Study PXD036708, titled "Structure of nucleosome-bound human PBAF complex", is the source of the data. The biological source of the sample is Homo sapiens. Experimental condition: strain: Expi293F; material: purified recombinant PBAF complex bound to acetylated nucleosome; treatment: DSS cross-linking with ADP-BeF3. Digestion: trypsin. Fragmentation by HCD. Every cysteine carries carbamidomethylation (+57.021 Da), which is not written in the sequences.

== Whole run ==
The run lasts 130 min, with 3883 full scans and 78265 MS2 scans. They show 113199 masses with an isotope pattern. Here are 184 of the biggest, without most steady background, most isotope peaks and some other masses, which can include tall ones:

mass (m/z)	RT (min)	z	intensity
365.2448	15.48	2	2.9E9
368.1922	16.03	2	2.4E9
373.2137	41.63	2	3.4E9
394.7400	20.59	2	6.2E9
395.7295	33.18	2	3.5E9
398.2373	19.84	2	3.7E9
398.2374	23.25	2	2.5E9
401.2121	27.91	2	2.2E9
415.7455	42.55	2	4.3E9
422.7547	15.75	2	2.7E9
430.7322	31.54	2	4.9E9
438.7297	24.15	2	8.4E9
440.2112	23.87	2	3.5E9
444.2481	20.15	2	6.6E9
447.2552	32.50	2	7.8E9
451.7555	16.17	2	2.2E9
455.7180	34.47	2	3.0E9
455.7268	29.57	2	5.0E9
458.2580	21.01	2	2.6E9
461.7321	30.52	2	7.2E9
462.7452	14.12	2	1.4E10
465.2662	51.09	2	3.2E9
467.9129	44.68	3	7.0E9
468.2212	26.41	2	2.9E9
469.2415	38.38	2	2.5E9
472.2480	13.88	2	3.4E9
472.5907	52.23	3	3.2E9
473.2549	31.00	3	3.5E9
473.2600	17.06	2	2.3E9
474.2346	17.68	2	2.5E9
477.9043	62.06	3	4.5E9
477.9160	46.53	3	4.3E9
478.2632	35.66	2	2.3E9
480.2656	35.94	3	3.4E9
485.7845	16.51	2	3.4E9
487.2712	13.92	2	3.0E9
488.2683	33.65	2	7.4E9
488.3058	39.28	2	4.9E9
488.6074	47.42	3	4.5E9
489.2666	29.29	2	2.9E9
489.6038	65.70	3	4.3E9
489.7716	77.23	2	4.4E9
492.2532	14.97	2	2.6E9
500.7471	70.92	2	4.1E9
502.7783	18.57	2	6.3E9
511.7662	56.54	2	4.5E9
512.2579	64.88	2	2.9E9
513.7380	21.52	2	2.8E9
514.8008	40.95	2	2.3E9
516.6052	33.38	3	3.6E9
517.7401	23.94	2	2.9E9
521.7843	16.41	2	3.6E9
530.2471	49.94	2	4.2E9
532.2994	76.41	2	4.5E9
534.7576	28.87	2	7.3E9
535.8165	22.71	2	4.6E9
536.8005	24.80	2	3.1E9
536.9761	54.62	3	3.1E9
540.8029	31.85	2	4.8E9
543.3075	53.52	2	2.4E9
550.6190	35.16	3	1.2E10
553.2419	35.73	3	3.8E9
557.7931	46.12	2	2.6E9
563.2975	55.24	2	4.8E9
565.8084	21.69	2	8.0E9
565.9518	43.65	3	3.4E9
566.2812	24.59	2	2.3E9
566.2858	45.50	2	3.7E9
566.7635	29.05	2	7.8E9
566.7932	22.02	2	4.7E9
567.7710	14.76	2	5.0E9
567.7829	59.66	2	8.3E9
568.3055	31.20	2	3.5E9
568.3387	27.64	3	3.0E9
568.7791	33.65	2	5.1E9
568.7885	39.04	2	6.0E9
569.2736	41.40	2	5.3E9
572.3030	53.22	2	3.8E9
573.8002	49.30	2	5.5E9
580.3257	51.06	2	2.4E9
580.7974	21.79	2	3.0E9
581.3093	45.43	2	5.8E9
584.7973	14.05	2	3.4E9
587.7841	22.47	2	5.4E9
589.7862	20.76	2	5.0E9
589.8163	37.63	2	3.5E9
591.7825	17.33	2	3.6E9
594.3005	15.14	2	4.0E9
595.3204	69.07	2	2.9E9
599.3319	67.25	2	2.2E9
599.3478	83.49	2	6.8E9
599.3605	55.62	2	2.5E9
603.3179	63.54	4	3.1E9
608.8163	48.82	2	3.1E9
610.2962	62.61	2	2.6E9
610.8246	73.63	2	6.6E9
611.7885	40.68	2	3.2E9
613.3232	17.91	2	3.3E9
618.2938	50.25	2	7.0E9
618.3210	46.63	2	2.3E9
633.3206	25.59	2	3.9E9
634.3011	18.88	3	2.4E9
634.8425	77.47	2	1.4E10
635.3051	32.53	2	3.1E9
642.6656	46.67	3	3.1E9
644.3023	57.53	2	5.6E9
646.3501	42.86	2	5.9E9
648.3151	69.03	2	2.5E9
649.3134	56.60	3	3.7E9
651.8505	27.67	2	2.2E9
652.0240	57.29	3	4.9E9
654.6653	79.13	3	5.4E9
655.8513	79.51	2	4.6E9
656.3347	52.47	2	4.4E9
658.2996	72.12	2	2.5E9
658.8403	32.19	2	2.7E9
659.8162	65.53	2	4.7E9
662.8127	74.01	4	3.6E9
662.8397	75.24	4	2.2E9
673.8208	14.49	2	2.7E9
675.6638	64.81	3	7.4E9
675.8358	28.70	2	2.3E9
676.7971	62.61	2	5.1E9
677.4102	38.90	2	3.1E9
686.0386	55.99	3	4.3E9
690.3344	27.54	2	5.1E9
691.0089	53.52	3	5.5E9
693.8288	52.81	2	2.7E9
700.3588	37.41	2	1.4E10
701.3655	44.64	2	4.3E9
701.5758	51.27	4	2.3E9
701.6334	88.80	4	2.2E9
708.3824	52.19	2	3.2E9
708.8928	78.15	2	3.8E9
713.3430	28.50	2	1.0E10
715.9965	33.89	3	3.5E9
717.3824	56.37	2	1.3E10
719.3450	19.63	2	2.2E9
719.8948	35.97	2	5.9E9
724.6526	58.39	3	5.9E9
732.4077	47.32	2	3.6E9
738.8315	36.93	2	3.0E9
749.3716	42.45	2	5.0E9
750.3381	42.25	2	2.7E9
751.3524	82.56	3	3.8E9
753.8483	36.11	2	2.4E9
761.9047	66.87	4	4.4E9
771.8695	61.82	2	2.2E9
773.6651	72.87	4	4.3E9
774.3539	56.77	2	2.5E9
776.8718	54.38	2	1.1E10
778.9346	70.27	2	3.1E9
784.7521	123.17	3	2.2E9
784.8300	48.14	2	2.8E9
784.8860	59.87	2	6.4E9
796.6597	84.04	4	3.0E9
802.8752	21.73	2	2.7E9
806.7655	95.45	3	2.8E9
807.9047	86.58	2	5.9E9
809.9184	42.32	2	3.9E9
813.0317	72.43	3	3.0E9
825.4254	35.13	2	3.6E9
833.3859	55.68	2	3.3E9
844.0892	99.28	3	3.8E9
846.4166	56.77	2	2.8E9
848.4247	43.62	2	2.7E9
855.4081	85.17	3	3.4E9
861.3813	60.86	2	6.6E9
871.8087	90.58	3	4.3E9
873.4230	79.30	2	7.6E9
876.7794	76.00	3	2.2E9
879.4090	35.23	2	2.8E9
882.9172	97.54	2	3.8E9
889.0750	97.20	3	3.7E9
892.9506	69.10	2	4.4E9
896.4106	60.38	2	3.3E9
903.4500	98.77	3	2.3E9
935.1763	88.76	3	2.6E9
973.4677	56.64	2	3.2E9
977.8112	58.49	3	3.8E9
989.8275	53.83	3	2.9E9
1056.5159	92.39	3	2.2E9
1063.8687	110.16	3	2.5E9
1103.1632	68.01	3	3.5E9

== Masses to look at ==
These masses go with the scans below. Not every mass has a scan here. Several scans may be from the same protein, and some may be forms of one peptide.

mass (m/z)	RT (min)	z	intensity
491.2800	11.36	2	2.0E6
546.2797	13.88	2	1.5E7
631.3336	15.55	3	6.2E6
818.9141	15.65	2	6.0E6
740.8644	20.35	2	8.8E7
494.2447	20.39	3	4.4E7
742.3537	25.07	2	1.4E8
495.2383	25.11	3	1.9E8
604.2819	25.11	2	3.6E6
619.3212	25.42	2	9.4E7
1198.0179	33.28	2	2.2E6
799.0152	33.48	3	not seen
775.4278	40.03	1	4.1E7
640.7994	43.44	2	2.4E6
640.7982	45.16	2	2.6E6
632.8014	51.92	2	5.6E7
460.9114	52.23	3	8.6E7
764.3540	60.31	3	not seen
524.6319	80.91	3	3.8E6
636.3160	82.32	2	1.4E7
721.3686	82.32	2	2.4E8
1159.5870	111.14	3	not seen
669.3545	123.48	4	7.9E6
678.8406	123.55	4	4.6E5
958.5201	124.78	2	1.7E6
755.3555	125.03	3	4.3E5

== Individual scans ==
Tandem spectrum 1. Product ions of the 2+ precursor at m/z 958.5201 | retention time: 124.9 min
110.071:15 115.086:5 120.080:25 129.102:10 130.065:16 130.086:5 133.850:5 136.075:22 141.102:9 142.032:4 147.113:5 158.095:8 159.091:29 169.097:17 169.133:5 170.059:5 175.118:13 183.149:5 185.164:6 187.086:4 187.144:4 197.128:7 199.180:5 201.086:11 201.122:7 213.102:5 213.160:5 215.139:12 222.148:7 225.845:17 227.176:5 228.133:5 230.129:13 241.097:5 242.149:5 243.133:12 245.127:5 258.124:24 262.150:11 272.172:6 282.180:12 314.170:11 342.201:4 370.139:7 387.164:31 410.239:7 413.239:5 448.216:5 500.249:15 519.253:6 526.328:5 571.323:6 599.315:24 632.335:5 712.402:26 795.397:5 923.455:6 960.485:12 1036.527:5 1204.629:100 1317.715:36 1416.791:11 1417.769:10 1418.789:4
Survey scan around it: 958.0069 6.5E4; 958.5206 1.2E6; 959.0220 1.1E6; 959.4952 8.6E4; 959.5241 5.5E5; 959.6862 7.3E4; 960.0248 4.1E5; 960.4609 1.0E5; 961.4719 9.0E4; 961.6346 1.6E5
Top candidate: WAELVLPALQYLAGESR
Estimated confidence: 90%
Annotated peaks: 175.12 y(1); 262.15 y(2); 448.22 y(4); 519.25 y(5); 632.34 y(6); 795.40 y(7); 923.46 y(8); 1204.63 y(11); 1317.72 y(12); 1416.79 y(13); 258.12 b(2); 387.16 b(3); 500.25 b(4); 599.32 b(5); 712.40 b(6); 245.13 y(2)-17; 230.13 a(2); 571.32 a(5); 141.10 PA-28 internal; 169.10 PA internal; 185.16 LV-28 internal; 201.09 AE internal; 213.16 LV internal; 215.14 EL-28 internal; 242.15 LQ internal; 243.13 EL internal; 282.18 LPA internal; 314.17 AEL internal; 342.20 ELV internal; 410.24 PALQ internal; 413.24 AELV internal; 136.08 imm(Y); 159.09 imm(W)

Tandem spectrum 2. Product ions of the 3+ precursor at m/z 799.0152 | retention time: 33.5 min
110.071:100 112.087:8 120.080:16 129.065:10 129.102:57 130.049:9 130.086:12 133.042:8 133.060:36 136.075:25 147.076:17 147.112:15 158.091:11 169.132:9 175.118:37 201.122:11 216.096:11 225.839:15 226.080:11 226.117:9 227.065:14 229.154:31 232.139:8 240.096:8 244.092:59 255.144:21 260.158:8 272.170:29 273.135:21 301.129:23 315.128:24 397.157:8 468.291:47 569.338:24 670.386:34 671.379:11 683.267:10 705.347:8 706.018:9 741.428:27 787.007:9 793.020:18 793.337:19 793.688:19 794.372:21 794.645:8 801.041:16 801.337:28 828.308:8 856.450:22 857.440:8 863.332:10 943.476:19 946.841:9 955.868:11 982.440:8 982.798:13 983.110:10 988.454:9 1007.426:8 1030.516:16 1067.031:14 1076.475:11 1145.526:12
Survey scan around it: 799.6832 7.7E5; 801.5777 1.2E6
Top candidate: DQAFCKQENEDSSDATTPVPR
Estimated confidence: 99%
Annotated peaks: 175.12 y(1); 272.17 y(2); 468.29 y(4); 569.34 y(5); 670.39 y(6); 741.43 y(7); 856.45 y(8); 943.48 y(9); 1030.52 y(10); 1145.53 y(11); 1076.48 y(19)^2+; 244.09 b(2); 315.13 b(3); 1007.43 b(8); 683.27 b(11)^2+; 863.33 b(15)^2+; 158.09 y(1)-17; 255.14 y(2)-17; 226.08 b(2)-18; 227.07 b(2)-17; 955.87 b(17)-17^2+; 216.10 a(2); 793.02 parent-18^3+; 793.34 parent-17^3+; 112.09 imm(R-17); 120.08 imm(F); 133.04 imm(C(cam))

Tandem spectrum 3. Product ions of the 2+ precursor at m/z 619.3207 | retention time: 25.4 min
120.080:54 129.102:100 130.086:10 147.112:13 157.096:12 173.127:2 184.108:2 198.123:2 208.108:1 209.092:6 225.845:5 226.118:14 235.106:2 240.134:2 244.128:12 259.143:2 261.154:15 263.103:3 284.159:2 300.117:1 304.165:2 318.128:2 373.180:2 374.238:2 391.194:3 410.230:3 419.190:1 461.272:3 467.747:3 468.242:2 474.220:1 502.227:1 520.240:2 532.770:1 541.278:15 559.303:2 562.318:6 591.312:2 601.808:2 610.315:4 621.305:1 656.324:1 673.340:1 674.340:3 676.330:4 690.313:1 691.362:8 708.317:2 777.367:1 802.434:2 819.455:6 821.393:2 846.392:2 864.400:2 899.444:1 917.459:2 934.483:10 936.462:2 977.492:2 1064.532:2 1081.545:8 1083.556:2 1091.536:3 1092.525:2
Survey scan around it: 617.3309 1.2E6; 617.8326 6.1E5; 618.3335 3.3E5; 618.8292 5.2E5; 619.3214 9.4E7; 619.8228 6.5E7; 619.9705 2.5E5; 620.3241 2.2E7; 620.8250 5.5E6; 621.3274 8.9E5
Top candidate: GVFDKETSLNK
Estimated confidence: 99%
Annotated peaks: 147.11 y(1); 261.15 y(2); 374.24 y(3); 461.27 y(4); 562.32 y(5); 691.36 y(6); 819.46 y(7); 410.23 y(7)^2+; 934.48 y(8); 467.75 y(8)^2+; 1081.55 y(9); 541.28 y(9)^2+; 157.10 b(2); 304.17 b(3); 419.19 b(4); 676.33 b(6); 777.37 b(7); 864.40 b(8); 977.49 b(9); 1091.54 b(10); 130.09 y(1)-17; 244.13 y(2)-17; 673.34 y(6)-18; 674.34 y(6)-17; 802.43 y(7)-17; 917.46 y(8)-17; 1064.53 y(9)-17; 532.77 y(9)-17^2+; 846.39 b(8)-18; 129.10 a(2); 391.19 a(4); 610.32 parent-18^2+; 235.11 FD-28 internal; 263.10 FD internal; 300.12 ETS-18 internal; 318.13 ETS internal; 474.22 DKET internal; 520.24 FDKE internal; 120.08 imm(F)

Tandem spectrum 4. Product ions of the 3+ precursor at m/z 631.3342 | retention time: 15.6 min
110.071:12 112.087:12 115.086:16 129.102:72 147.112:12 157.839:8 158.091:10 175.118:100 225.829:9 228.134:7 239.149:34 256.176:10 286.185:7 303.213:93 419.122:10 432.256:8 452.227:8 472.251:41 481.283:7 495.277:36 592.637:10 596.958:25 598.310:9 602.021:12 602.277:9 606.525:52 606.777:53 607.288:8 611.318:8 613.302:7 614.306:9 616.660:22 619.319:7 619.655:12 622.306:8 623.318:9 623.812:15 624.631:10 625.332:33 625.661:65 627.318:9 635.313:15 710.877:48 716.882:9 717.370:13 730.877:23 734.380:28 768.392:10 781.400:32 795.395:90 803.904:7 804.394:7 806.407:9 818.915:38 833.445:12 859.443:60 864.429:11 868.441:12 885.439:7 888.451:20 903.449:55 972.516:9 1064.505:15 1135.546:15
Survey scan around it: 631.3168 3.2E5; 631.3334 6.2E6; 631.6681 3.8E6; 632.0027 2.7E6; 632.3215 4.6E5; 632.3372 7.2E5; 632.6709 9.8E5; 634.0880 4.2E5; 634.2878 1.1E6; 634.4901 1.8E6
Top candidate: VRTDYVVRPSTGEEKR
Estimated confidence: 99%
Annotated peaks: 175.12 y(1); 303.21 y(2); 432.26 y(3); 903.45 y(8); 452.23 y(8)^2+; 710.88 y(12)^2+; 768.39 y(13)^2+; 818.92 y(14)^2+; 598.31 y(15)^3+; 256.18 b(2); 472.25 b(4); 635.31 b(5); 734.38 b(6); 833.45 b(7); 495.28 b(8)^2+; 730.88 b(13)^2+; 795.40 b(14)^2+; 859.44 b(15)^2+; 158.09 y(1)-17; 286.19 y(2)-17; 885.44 y(8)-18; 888.45 y(15)-17^2+; 239.15 b(2)-17; 972.52 b(8)-17; 625.33 parent-18^3+; 625.66 parent-17^3+; 112.09 imm(R-17)

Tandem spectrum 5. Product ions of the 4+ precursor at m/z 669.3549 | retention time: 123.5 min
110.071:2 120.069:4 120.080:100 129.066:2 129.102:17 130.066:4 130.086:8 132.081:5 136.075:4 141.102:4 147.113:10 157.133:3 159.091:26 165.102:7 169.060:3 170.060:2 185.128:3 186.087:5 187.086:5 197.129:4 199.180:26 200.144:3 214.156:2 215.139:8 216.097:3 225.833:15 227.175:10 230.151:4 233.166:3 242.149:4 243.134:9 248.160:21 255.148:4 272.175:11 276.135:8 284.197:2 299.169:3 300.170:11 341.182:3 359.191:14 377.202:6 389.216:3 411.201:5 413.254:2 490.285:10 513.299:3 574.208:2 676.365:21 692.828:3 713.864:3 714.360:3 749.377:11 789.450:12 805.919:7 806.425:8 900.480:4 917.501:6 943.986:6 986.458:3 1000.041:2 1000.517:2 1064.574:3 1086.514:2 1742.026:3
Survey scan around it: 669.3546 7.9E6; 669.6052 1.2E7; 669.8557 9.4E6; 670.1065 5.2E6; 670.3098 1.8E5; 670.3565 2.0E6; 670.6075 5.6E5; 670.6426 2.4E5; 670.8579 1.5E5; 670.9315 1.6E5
Top candidate: LLGQSQDNEKELAALFQLWLETK
Estimated confidence: 99%
Annotated peaks: 147.11 y(1); 248.16 y(2); 377.20 y(3); 490.29 y(4); 676.37 y(5); 789.45 y(6); 917.50 y(7); 1064.57 y(8); 227.18 b(2); 284.20 b(3); 713.86 b(13)^2+; 749.38 b(14)^2+; 805.92 b(15)^2+; 129.10 y(1)-18; 130.09 y(1)-17; 230.15 y(2)-18; 359.19 y(3)-18; 900.48 y(7)-17; 199.18 a(2); 157.13 LA-28 internal; 185.13 LA internal; 186.09 GQ internal; 214.16 QL-28 internal; 215.14 EL-28 internal; 216.10 QS internal; 242.15 QL internal; 243.13 EL internal; 272.18 LW-28 internal; 276.14 FQ internal; 299.17 LGQ internal; 300.17 LW internal; 389.22 LFQ internal; 413.25 LWL internal; 120.08 imm(F); 159.09 imm(W); 714.36 b(13)^2+ M+1; 806.43 b(15)^2+ M+1

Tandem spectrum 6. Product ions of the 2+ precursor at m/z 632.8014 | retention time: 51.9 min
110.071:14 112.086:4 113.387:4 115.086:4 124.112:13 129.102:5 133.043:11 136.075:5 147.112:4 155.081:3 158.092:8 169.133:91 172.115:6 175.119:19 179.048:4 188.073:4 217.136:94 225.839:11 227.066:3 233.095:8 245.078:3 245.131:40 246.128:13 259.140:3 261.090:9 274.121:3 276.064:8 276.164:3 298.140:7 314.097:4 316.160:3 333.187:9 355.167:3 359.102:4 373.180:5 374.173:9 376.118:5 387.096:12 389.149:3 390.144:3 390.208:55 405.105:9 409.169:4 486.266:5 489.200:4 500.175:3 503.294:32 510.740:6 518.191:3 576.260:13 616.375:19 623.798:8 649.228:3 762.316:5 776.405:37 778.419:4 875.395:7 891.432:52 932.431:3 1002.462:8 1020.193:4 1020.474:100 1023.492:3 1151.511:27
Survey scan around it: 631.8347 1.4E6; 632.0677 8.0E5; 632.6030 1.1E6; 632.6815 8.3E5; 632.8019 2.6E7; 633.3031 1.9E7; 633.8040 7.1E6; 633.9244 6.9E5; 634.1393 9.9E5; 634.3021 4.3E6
Top candidate: IMEDCLLGGTR
Estimated confidence: 99%
Annotated peaks: 175.12 y(1); 276.16 y(2); 333.19 y(3); 390.21 y(4); 503.29 y(5); 616.38 y(6); 776.41 y(7); 891.43 y(8); 1020.47 y(9); 510.74 y(9)^2+; 1151.51 y(10); 576.26 y(10)^2+; 245.13 b(2); 374.17 b(3); 489.20 b(4); 649.23 b(5); 762.32 b(6); 875.40 b(7); 158.09 y(1)-17; 259.14 y(2)-17; 316.16 y(3)-17; 373.18 y(4)-17; 486.27 y(5)-17; 1002.46 y(9)-18; 217.14 a(2); 623.80 parent-18^2+; 227.07 ED-18 internal; 233.10 ME-28 internal; 245.08 ED internal; 246.13 CL-28 internal; 261.09 ME internal; 274.12 CL internal; 276.06 DC internal; 376.12 MED internal; 387.10 EDC-18 internal; 389.15 DCL internal; 405.11 EDC internal; 518.19 EDCL internal; 112.09 imm(R-17); 133.04 imm(C(cam))

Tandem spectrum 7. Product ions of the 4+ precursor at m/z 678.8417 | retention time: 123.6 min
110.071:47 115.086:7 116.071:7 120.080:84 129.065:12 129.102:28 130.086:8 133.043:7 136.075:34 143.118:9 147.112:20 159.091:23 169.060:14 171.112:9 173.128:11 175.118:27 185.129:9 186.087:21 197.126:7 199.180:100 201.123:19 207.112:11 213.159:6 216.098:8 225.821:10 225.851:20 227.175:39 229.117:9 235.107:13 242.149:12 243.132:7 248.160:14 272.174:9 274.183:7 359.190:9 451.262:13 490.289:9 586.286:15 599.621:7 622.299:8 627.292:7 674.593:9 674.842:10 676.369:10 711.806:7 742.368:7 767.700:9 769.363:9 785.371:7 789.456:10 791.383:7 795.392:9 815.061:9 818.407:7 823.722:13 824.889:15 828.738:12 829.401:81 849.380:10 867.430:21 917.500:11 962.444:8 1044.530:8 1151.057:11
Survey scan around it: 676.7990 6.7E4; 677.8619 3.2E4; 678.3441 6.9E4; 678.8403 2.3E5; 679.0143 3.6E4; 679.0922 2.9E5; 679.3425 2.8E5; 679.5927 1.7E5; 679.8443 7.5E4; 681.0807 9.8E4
Top candidate: LLGQSQDNEKELAALFQLWLETK, carrying a calcium ion in place of two protons (+37.947 Da) at an undetermined site
Estimated confidence: 40%
Annotated peaks: 147.11 y(1); 248.16 y(2); 490.29 y(4); 676.37 y(5); 789.46 y(6); 917.50 y(7); 1151.06 y(19)^2+; 767.70 y(19)^3+; 829.40 y(21)^3+; 622.30 y(21)^4+; 227.18 b(2); 742.37 b(7); 824.89 b(15)^2+; 962.44 b(17)^2+; 129.10 y(1)-18; 130.09 y(1)-17; 116.07 y(2)-17^2+; 359.19 y(3)-18; 199.18 a(2); 674.59 parent-17^4+; 143.12 LG-28 internal; 171.11 LG internal; 185.13 LA internal; 186.09 GQ internal; 216.10 QS internal; 242.15 QL internal; 243.13 EL internal; 120.08 imm(F); 159.09 imm(W); 674.84 parent-17^4+ M+1

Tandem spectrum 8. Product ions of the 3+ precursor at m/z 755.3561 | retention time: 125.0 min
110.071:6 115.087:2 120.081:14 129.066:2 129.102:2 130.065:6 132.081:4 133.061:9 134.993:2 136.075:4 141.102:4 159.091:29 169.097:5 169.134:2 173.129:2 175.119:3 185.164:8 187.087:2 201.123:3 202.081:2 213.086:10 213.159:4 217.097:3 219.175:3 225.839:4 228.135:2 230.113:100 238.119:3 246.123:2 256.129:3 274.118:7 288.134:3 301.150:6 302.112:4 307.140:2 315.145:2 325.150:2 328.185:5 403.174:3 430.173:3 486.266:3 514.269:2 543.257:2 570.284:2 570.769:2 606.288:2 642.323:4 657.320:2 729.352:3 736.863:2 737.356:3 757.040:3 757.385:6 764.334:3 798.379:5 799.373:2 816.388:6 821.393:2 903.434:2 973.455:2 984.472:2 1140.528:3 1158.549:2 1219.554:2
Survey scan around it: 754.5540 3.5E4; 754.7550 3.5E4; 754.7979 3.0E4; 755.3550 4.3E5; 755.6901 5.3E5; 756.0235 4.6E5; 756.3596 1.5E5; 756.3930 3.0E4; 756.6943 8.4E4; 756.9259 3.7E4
Top candidate: VLDWQSSPASSLNSWFSAAPN
Estimated confidence: 99%
Annotated peaks: 133.06 y(1); 230.11 y(2); 301.15 y(3); 606.29 y(6); 213.16 b(2); 328.19 b(3); 514.27 b(4); 642.32 b(5); 729.35 b(6); 816.39 b(7); 984.47 b(9); 1158.55 b(11); 213.09 y(2)-17; 798.38 b(7)-18; 799.37 b(7)-17; 1140.53 b(11)-18; 185.16 a(2); 141.10 PA-28 internal; 169.10 PA internal; 173.13 SL-28 internal; 201.12 SL internal; 202.08 NS internal; 228.14 LN internal; 238.12 SPA-18 internal; 246.12 SW-28 internal; 256.13 SPA internal; 274.12 SW internal; 302.11 DW internal; 315.15 WQ internal; 430.17 DWQ internal; 543.26 LDWQ internal; 570.28 PASSLN internal; 120.08 imm(F); 159.09 imm(W)

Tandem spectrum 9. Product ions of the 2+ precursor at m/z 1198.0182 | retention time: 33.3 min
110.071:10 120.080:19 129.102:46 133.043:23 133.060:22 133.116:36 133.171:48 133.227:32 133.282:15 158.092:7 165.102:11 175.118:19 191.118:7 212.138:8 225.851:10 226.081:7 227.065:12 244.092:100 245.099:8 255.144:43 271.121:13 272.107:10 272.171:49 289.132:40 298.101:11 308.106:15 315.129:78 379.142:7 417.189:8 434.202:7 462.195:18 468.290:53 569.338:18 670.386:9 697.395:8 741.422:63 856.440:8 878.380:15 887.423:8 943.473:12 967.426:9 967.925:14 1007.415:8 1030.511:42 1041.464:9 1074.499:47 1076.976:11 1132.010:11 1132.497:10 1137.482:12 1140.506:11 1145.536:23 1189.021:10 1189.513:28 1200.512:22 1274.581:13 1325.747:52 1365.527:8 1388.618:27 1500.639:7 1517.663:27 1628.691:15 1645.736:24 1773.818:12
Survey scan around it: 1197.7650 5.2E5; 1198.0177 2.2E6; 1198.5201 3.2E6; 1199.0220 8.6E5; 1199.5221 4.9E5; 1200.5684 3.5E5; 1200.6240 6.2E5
Same neutral mass as scan 2, at another charge and at about the same time. Recurring here: that scan's y(4), y(5), y(6), y(7), y(8), y(9), y(10) and y(11).
Top candidate: DQAFCKQENEDSSDATTPVPR
Estimated confidence: 99%
Annotated peaks: 175.12 y(1); 272.17 y(2); 468.29 y(4); 569.34 y(5); 670.39 y(6); 741.42 y(7); 856.44 y(8); 943.47 y(9); 1030.51 y(10); 1145.54 y(11); 1274.58 y(12); 1388.62 y(13); 1517.66 y(14); 1645.74 y(15); 1773.82 y(16); 967.43 y(17)^2+; 1140.51 y(20)^2+; 244.09 b(2); 315.13 b(3); 462.20 b(4); 878.38 b(7); 1007.42 b(8); 1365.53 b(11); 158.09 y(1)-17; 255.14 y(2)-17; 1500.64 y(14)-17; 1628.69 y(15)-17; 226.08 b(2)-18; 227.07 b(2)-17; 298.10 b(3)-17; 434.20 a(4); 1189.02 parent-18^2+; 1189.51 parent-17^2+; 289.13 CK internal; 308.11 FC internal; 379.14 AFC internal; 417.19 CKQ internal; 120.08 imm(F); 133.04 imm(C(cam)); 967.93 y(17)^2+ M+1

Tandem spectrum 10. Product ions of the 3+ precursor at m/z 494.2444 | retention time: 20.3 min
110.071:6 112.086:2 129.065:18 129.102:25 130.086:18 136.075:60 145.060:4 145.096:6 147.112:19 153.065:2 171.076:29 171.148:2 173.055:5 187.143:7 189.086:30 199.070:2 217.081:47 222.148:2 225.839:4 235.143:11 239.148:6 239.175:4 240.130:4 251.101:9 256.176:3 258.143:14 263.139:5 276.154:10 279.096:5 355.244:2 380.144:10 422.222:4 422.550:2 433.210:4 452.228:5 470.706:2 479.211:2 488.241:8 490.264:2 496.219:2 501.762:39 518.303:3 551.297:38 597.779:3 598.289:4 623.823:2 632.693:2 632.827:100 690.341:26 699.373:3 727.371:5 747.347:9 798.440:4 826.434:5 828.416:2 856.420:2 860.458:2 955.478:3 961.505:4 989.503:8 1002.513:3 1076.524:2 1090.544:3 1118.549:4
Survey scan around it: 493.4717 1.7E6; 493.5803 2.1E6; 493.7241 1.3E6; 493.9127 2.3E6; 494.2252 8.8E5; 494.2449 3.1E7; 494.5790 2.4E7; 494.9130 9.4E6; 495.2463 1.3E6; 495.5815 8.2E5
Top candidate: TDYVVRPSTGEEK
Estimated confidence: 99%
Annotated peaks: 147.11 y(1); 276.15 y(2); 747.35 y(7); 452.23 y(8)^2+; 1002.51 y(9); 501.76 y(9)^2+; 551.30 y(10)^2+; 632.83 y(11)^2+; 422.22 y(11)^3+; 690.34 y(12)^2+; 217.08 b(2); 380.14 b(3); 479.21 b(4); 1076.52 b(10); 129.10 y(1)-18; 130.09 y(1)-17; 258.14 y(2)-18; 623.82 y(11)-18^2+; 199.07 b(2)-18; 189.09 a(2); 488.24 parent-18^3+; 235.14 YV-28 internal; 251.10 DY-28 internal; 256.18 VR internal; 263.14 YV internal; 279.10 DY internal; 355.24 VVR internal; 518.30 YVVR internal; 112.09 imm(R-17); 136.08 imm(Y)

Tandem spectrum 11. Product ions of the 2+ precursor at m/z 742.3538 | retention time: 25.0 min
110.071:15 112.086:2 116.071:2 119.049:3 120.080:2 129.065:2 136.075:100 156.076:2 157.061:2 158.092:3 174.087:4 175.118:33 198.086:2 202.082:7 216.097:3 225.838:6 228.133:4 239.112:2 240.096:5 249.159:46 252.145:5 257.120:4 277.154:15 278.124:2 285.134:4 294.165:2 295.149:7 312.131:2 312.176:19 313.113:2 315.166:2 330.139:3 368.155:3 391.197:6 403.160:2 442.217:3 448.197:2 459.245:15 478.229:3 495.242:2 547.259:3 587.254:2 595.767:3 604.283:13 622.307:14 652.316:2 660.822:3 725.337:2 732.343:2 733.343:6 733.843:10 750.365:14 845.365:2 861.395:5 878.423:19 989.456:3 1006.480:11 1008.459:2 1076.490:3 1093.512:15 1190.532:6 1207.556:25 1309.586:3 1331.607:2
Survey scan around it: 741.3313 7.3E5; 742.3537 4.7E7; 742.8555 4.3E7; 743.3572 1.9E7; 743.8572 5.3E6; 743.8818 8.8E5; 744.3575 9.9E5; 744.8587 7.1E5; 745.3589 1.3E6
Top candidate: YLNSQQQYFHR
Estimated confidence: 99%
Annotated peaks: 175.12 y(1); 312.18 y(2); 459.25 y(3); 622.31 y(4); 750.37 y(5); 878.42 y(6); 1006.48 y(7); 1093.51 y(8); 547.26 y(8)^2+; 1207.56 y(9); 604.28 y(9)^2+; 660.82 y(10)^2+; 277.15 b(2); 391.20 b(3); 478.23 b(4); 1309.59 b(10); 158.09 y(1)-17; 294.17 y(2)-18; 295.15 y(2)-17; 442.22 y(3)-17; 861.40 y(6)-17; 989.46 y(7)-17; 1076.49 y(8)-17; 1190.53 y(9)-17; 595.77 y(9)-17^2+; 652.32 y(10)-17^2+; 249.16 a(2); 733.34 parent-18^2+; 733.84 parent-17^2+; 174.09 NS-28 internal; 198.09 SQ-18 internal; 202.08 NS internal; 216.10 SQ internal; 228.13 LN internal; 285.13 FH internal; 312.13 NSQ-18 internal; 315.17 LNS internal; 330.14 NSQ internal; 448.20 YFH internal; 110.07 imm(H); 112.09 imm(R-17); 120.08 imm(F); 136.08 imm(Y)

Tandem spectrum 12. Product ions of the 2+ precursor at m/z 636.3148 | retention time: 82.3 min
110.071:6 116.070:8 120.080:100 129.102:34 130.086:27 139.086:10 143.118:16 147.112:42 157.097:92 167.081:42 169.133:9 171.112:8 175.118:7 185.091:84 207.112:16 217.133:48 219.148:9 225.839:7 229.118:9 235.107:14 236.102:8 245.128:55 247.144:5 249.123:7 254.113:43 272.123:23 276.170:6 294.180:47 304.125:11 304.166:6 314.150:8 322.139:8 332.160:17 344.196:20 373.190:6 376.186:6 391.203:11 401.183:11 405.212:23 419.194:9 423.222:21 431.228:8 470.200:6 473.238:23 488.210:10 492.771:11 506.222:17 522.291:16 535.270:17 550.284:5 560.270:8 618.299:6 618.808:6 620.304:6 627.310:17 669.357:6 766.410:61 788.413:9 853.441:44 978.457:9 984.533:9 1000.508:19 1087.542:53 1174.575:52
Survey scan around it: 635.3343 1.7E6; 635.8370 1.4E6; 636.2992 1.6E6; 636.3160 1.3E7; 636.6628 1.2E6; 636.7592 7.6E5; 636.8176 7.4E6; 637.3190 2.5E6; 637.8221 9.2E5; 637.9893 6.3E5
Top candidate: PSSFSPFVEFK
Estimated confidence: 99%
Annotated peaks: 147.11 y(1); 294.18 y(2); 423.22 y(3); 522.29 y(4); 669.36 y(5); 766.41 y(6); 853.44 y(7); 1000.51 y(8); 1087.54 y(9); 1174.58 y(10); 185.09 b(2); 272.12 b(3); 419.19 b(4); 506.22 b(5); 978.46 b(9); 129.10 y(1)-18; 130.09 y(1)-17; 276.17 y(2)-18; 405.21 y(3)-18; 535.27 y(9)-18^2+; 167.08 b(2)-18; 254.11 b(3)-18; 401.18 b(4)-18; 488.21 b(5)-18; 157.10 a(2); 627.31 parent-18^2+; 207.11 SF-28 internal; 217.13 PF-28 internal; 219.15 FV-28 internal; 229.12 VE internal; 235.11 SF internal; 245.13 PF internal; 247.14 FV internal; 314.15 FSP-18 internal; 322.14 SSF internal; 332.16 FSP internal; 344.20 PFV internal; 376.19 FVE internal; 431.23 SPFV internal; 473.24 PFVE internal; 620.30 PFVEF internal; 120.08 imm(F)

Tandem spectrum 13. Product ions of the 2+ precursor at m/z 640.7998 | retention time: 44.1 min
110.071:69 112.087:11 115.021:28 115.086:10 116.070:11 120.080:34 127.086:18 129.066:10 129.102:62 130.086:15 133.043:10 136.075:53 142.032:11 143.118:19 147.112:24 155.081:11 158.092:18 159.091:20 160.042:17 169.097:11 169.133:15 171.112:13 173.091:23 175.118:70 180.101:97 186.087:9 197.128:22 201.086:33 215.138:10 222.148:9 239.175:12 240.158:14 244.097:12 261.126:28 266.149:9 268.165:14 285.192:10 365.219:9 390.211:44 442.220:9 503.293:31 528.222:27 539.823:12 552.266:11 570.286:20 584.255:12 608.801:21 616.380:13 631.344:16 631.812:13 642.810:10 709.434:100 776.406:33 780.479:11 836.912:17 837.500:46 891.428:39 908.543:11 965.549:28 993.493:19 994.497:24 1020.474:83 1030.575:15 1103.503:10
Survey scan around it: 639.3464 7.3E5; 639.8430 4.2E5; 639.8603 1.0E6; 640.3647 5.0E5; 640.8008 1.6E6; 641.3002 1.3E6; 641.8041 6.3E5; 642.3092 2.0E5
Relative to scan 6, this peptide measures about 16.00 Da heavier. Shared peaks include that scan's y(1), y(4), y(5), y(6), y(7), y(8) and y(9). Moved by the same mass, divided by the ion's charge: that scan's b(2) to 261.13, y(10)^2+ to 584.26.
Top candidate: IM(+15.99)EDCLLGGTR
Estimated confidence: 99%
Annotated peaks: 175.12 y(1); 390.21 y(4); 503.29 y(5); 616.38 y(6); 776.41 y(7); 891.43 y(8); 1020.47 y(9); 584.26 y(10)^2+; 261.13 b(2); 158.09 y(1)-17; 197.13 b(2)-64; 608.80 parent-64^2+; 112.09 imm(R-17); 133.04 imm(C(cam))

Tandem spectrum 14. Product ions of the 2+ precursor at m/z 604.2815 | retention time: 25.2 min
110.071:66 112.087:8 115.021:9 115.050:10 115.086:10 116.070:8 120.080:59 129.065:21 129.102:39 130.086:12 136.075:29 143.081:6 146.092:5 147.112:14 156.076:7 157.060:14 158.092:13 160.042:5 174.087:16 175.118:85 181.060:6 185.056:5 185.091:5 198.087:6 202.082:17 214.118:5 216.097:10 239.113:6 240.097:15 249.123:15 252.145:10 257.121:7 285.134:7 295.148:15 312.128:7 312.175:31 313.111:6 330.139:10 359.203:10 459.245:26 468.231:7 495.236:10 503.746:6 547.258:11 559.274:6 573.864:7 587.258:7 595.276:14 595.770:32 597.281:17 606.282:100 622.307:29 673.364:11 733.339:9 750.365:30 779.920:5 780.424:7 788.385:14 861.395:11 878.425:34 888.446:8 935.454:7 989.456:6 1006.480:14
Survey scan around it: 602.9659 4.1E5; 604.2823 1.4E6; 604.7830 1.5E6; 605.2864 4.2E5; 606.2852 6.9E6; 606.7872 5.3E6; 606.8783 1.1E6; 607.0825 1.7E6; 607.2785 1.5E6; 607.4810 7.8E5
Relative to scan 11, this peptide measures about 276.14 Da lighter. Shared peaks include that scan's y(1), y(2), y(3), y(4), y(5), y(6), y(7) and y(8)^2+. Moved by the same mass: scan 11's b(4) to 202.08 (b(2) here).
Top candidate: NSQQQYFHR
Estimated confidence: 99%
Annotated peaks: 175.12 y(1); 312.18 y(2); 459.25 y(3); 622.31 y(4); 750.37 y(5); 878.43 y(6); 1006.48 y(7); 503.75 y(7)^2+; 547.26 y(8)^2+; 202.08 b(2); 330.14 b(3); 158.09 y(1)-17; 295.15 y(2)-17; 733.34 y(5)-17; 861.40 y(6)-17; 989.46 y(7)-17; 495.24 y(7)-17^2+; 185.06 b(2)-17; 312.13 b(3)-18; 313.11 b(3)-17; 174.09 a(2); 595.28 parent-18^2+; 595.77 parent-17^2+; 198.09 SQ-18 internal; 216.10 SQ internal; 285.13 FH internal; 110.07 imm(H); 112.09 imm(R-17); 120.08 imm(F); 136.08 imm(Y)

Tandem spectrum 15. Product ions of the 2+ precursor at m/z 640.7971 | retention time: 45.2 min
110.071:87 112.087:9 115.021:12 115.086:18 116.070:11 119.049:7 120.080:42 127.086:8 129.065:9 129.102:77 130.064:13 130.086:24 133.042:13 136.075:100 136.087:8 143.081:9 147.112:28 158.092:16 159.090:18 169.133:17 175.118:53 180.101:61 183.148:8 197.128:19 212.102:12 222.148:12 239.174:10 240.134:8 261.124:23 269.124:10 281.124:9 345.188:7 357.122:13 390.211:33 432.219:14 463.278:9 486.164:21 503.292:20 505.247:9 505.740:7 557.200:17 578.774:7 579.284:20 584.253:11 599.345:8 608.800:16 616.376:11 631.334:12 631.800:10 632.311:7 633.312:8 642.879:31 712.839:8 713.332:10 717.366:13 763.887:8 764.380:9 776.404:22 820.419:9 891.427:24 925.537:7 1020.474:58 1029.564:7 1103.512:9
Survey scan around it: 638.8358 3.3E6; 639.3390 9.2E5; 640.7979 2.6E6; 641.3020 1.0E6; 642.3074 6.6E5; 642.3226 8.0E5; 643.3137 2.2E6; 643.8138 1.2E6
Same precursor as scan 13. Recurring here: scan 13's y(1), y(4), y(5), y(6), y(7), y(8), y(9) and y(10)^2+.
Top candidate: IM(+15.99)EDCLLGGTR
Estimated confidence: 99%
Annotated peaks: 175.12 y(1); 390.21 y(4); 503.29 y(5); 616.38 y(6); 776.40 y(7); 891.43 y(8); 1020.47 y(9); 584.25 y(10)^2+; 261.12 b(2); 158.09 y(1)-17; 599.35 y(6)-17; 1103.51 y(10)-64; 197.13 b(2)-64; 608.80 parent-64^2+; 631.80 parent-18^2+; 112.09 imm(R-17); 133.04 imm(C(cam))

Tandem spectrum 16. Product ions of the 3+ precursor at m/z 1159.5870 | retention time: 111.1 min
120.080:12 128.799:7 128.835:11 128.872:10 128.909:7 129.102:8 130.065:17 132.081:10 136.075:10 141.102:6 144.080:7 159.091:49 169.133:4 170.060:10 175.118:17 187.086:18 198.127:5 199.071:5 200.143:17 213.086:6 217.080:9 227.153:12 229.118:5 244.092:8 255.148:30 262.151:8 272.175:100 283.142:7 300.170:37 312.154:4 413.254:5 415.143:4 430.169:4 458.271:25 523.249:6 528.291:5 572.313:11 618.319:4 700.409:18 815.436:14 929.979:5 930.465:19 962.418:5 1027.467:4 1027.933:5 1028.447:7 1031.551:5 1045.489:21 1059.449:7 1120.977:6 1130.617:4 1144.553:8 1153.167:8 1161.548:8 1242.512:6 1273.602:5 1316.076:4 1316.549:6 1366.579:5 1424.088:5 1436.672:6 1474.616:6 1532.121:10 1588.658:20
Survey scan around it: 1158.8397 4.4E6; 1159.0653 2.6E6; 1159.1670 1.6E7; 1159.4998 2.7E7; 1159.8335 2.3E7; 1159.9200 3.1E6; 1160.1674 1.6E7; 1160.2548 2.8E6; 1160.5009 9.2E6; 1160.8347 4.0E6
Top candidate: AEICELLKDSQFLAPDVTSTQVNTVVSGALDR
Estimated confidence: 60%
Annotated peaks: 175.12 y(1); 618.32 y(6); 1031.55 y(10); 1130.62 y(11); 929.98 y(18)^2+; 815.44 y(16)-17^2+; 120.08 imm(F)
Likely interfering peptide: WILDTDTFNEWMNEEDYEVNDDKNPVSR [z=3] - 262.15 y(2); 300.17 b(2); 413.25 b(3); 458.27 y(4); 572.31 y(5); 700.41 y(6); 930.47 y(8)

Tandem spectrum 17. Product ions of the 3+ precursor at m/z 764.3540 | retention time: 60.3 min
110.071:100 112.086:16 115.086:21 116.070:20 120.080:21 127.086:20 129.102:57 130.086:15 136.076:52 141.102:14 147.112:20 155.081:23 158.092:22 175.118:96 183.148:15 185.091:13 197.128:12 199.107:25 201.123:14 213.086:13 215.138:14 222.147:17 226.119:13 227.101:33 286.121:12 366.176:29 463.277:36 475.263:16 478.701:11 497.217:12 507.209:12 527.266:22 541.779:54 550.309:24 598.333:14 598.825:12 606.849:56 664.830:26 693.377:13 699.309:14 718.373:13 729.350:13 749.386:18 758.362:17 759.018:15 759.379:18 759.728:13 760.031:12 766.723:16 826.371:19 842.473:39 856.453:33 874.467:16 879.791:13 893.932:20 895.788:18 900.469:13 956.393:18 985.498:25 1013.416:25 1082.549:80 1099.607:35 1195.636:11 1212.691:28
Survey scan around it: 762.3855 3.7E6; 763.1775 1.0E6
Top candidate: LDHMLTDPLELGPCGDGHGTR
Estimated confidence: 90%
Annotated peaks: 175.12 y(1); 527.27 y(5); 699.31 y(7); 956.39 y(9); 478.70 y(9)^2+; 1013.42 y(10); 507.21 y(10)^2+; 366.18 b(3); 497.22 b(4); 826.37 b(7); 158.09 y(1)-17; 201.12 a(2); 110.07 imm(H); 112.09 imm(R-17)

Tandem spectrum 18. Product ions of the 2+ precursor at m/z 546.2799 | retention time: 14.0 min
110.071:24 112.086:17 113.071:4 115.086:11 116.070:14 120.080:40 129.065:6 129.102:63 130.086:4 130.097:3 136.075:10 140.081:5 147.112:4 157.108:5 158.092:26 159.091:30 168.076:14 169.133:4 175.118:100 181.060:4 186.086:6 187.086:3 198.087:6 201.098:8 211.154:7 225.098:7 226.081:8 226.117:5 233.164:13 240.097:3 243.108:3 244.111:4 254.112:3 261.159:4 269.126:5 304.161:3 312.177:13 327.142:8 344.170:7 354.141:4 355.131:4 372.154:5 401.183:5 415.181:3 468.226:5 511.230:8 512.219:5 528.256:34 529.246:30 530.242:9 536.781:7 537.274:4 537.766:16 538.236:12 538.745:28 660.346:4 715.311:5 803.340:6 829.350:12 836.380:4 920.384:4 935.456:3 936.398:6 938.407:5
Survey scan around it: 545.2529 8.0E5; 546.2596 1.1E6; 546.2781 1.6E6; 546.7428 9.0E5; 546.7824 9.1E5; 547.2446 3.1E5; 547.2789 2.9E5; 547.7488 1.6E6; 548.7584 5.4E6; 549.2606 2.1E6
Top candidate: RVFQEQER
Estimated confidence: 98%
Annotated peaks: 175.12 y(1); 304.16 y(2); 836.38 y(6); 935.46 y(7); 468.23 y(7)^2+; 660.35 b(5); 157.11 y(1)-18; 158.09 y(1)-17; 537.27 parent-18^2+; 537.77 parent-17^2+; 112.09 imm(R-17); 120.08 imm(F)

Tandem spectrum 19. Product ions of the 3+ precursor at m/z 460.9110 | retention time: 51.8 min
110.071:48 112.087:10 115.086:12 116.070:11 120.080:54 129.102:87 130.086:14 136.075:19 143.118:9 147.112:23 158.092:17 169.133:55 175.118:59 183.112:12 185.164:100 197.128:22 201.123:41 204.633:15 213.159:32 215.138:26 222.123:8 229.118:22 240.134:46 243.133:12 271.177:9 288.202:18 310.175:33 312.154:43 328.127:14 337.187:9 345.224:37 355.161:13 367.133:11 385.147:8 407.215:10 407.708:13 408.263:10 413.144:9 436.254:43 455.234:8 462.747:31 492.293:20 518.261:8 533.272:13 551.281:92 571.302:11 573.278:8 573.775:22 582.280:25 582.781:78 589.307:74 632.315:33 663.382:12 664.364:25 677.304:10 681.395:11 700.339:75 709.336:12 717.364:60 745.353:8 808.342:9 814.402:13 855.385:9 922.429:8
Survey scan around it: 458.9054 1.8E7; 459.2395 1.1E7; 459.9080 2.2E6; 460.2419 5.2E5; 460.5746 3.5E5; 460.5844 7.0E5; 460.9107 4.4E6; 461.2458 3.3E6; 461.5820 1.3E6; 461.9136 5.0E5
Top candidate: QIIHNE(-18.01)EKPYK
Estimated confidence: 40%
Annotated peaks: 147.11 y(1); 310.18 y(2); 664.36 y(5); 492.29 b(4); 717.36 b(6); 129.10 y(1)-18; 130.09 y(1)-17; 589.31 b(5)-17; 700.34 b(6)-17; 455.23 parent-17^3+; 518.26 EKPY internal; 110.07 imm(H); 136.08 imm(Y)

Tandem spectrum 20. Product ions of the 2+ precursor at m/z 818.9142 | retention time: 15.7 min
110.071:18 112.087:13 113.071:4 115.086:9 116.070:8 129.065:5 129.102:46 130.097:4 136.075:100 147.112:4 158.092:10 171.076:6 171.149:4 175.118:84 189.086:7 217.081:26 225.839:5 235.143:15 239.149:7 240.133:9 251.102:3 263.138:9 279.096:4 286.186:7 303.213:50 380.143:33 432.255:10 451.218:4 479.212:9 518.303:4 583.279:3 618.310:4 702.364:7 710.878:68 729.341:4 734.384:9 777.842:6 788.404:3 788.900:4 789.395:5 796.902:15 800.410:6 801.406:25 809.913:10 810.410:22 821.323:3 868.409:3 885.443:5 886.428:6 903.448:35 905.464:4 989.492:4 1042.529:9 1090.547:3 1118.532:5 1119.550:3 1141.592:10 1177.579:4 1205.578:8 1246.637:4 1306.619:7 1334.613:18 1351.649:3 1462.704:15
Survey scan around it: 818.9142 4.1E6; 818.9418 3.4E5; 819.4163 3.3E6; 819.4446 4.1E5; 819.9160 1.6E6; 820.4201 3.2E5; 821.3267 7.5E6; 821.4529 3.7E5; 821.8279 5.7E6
Against scan 10, the neutral mass is about 156.10 Da heavier. The peaks in common include that scan's b(2), b(3) and b(4). Moved by the same mass, divided by the ion's charge: that scan's y(1) to 303.21 (y(2) here), y(2) to 432.26 (y(3) here), y(7) to 903.45 (y(8) here), y(11)^2+ to 710.88 (y(12)^2+ here).
Top candidate: TDYVVRPSTGEEKR
Estimated confidence: 99%
Annotated peaks: 175.12 y(1); 303.21 y(2); 432.26 y(3); 903.45 y(8); 710.88 y(12)^2+; 217.08 b(2); 380.14 b(3); 479.21 b(4); 734.38 b(6); 1205.58 b(11); 1334.61 b(12); 1462.70 b(13); 158.09 y(1)-17; 286.19 y(2)-17; 885.44 y(8)-18; 886.43 y(8)-17; 1042.53 y(9)-17; 1141.59 y(10)-17; 702.36 y(12)-17^2+; 451.22 b(8)-17^2+; 189.09 a(2); 1177.58 a(11); 1306.62 a(12); 809.91 parent-18^2+; 235.14 YV-28 internal; 251.10 DY-28 internal; 263.14 YV internal; 279.10 DY internal; 518.30 YVVR internal; 112.09 imm(R-17); 136.08 imm(Y)

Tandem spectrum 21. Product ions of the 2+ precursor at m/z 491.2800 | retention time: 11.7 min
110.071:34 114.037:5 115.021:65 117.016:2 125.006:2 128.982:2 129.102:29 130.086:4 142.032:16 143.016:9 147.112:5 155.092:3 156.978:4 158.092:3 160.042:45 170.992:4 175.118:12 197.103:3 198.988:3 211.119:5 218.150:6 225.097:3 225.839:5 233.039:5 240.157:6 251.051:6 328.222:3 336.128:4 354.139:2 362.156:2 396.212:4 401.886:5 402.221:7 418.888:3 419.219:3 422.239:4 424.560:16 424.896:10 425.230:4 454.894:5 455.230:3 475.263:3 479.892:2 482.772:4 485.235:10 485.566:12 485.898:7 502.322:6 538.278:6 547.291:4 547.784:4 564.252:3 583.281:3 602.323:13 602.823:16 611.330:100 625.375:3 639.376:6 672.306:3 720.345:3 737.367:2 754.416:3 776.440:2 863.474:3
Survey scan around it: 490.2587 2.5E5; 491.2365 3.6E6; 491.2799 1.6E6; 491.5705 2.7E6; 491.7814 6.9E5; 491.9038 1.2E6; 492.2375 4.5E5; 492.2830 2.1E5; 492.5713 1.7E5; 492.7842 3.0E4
Top candidate: AREHSLLR
Estimated confidence: 90%
Annotated peaks: 175.12 y(1); 625.38 y(5); 754.42 y(6); 158.09 y(1)-17; 211.12 b(2)-17; 564.25 b(5)-17; 482.77 parent-17^2+; 110.07 imm(H)

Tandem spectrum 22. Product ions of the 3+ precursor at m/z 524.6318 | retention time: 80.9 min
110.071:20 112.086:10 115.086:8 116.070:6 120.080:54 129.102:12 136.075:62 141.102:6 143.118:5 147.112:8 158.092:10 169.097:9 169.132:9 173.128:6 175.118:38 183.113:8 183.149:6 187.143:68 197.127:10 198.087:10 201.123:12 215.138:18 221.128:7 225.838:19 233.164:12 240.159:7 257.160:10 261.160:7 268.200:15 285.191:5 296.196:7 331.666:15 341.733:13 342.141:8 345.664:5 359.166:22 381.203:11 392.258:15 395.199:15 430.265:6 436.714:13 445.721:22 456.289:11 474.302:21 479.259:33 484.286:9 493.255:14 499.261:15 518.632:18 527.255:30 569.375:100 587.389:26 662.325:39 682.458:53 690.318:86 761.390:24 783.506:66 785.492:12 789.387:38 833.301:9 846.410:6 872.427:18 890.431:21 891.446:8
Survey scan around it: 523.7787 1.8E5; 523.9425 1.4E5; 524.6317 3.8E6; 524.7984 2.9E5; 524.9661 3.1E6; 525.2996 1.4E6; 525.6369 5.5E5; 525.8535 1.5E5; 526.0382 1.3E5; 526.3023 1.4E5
Top candidate: unassigned

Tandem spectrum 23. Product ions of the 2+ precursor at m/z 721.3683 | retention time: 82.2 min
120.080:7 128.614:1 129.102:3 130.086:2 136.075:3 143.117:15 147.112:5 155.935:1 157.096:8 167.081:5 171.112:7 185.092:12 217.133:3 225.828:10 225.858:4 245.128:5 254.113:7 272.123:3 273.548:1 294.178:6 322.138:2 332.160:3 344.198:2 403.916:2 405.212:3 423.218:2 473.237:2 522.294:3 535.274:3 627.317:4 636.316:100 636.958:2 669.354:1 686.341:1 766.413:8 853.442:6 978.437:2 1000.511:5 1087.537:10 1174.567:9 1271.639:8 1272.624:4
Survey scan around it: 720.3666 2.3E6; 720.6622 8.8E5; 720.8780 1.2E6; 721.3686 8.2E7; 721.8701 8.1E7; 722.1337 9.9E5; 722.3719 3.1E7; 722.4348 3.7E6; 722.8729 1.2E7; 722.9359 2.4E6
Against scan 12, the neutral mass is about 170.11 Da heavier. The two peak together, so the shorter may have broken off the longer in the ion source. Shared peaks include that scan's y(3), y(4), y(5), y(6), y(7), y(8), y(9) and y(10).
Top candidate: AVPSSFSPFVEFK
Estimated confidence: 99%
Annotated peaks: 147.11 y(1); 294.18 y(2); 423.22 y(3); 522.29 y(4); 669.35 y(5); 766.41 y(6); 853.44 y(7); 1000.51 y(8); 1087.54 y(9); 1174.57 y(10); 1271.64 y(11); 636.32 y(11)^2+; 171.11 b(2); 129.10 y(1)-18; 130.09 y(1)-17; 405.21 y(3)-18; 535.27 y(9)-18^2+; 627.32 y(11)-18^2+; 143.12 a(2); 157.10 PS-28 internal; 167.08 PS-18 internal; 185.09 PS internal; 217.13 PF-28 internal; 245.13 PF internal; 254.11 PSS-18 internal; 272.12 PSS internal; 322.14 SSF internal; 332.16 FSP internal; 344.20 PFV internal; 473.24 PFVE internal; 120.08 imm(F)

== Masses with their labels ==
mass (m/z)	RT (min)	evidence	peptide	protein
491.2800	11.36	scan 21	AREHSLLR	NFRKB
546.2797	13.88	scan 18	RVFQEQER	NFRKB
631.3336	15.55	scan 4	VRTDYVVRPSTGEEKR	NFRKB
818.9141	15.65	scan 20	TDYVVRPSTGEEKR	NFRKB
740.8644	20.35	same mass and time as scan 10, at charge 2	TDYVVRPSTGEEK	NFRKB
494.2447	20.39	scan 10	TDYVVRPSTGEEK	NFRKB
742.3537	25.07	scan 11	YLNSQQQYFHR	NFRKB
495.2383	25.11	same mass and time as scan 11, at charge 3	YLNSQQQYFHR	NFRKB
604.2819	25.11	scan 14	NSQQQYFHR	NFRKB
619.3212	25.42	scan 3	GVFDKETSLNK	NFRKB
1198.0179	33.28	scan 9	DQAFCKQENEDSSDATTPVPR	NFRKB
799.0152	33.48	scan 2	DQAFCKQENEDSSDATTPVPR	NFRKB
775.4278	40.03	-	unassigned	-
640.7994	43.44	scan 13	IM(+15.99)EDCLLGGTR	NFRKB
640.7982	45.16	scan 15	IM(+15.99)EDCLLGGTR	NFRKB
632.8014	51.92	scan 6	IMEDCLLGGTR	NFRKB
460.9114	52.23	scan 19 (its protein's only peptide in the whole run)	QIIHNE(-18.01)EKPYK (only a guess)	ZNF267, if the peptide is right (rests on one peptide)
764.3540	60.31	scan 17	LDHMLTDPLELGPCGDGHGTR	NFRKB
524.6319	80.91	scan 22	unassigned	-
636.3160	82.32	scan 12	PSSFSPFVEFK	NFRKB
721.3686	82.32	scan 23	AVPSSFSPFVEFK	NFRKB
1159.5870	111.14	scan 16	AEICELLKDSQFLAPDVTSTQVNTVVSGALDR (uncertain)	NFRKB, if the peptide is right
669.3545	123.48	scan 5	LLGQSQDNEKELAALFQLWLETK	NFRKB
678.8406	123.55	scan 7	LLGQSQDNEKELAALFQLWLETK + a calcium ion in place of two protons (+37.947 Da) (site open) (only a guess)	NFRKB, if the peptide is right
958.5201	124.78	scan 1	WAELVLPALQYLAGESR	NFRKB
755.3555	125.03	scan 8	VLDWQSSPASSLNSWFSAAPN	NFRKB

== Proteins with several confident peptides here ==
- Scans 1, 2, 3, 4, 5, 6, 8, 9, 10, 11, 12, 13, 14, 15, 17, 18, 20, 21 and 23: 16 peptides of Nuclear factor related to kappa-B-binding protein (NFRKB, Q6P4R8). These scans cover residues 4-35, 135-145, 402-452, 460-526 and 552-570 of its 1299 residues. Scans 7 and 16 may belong here too.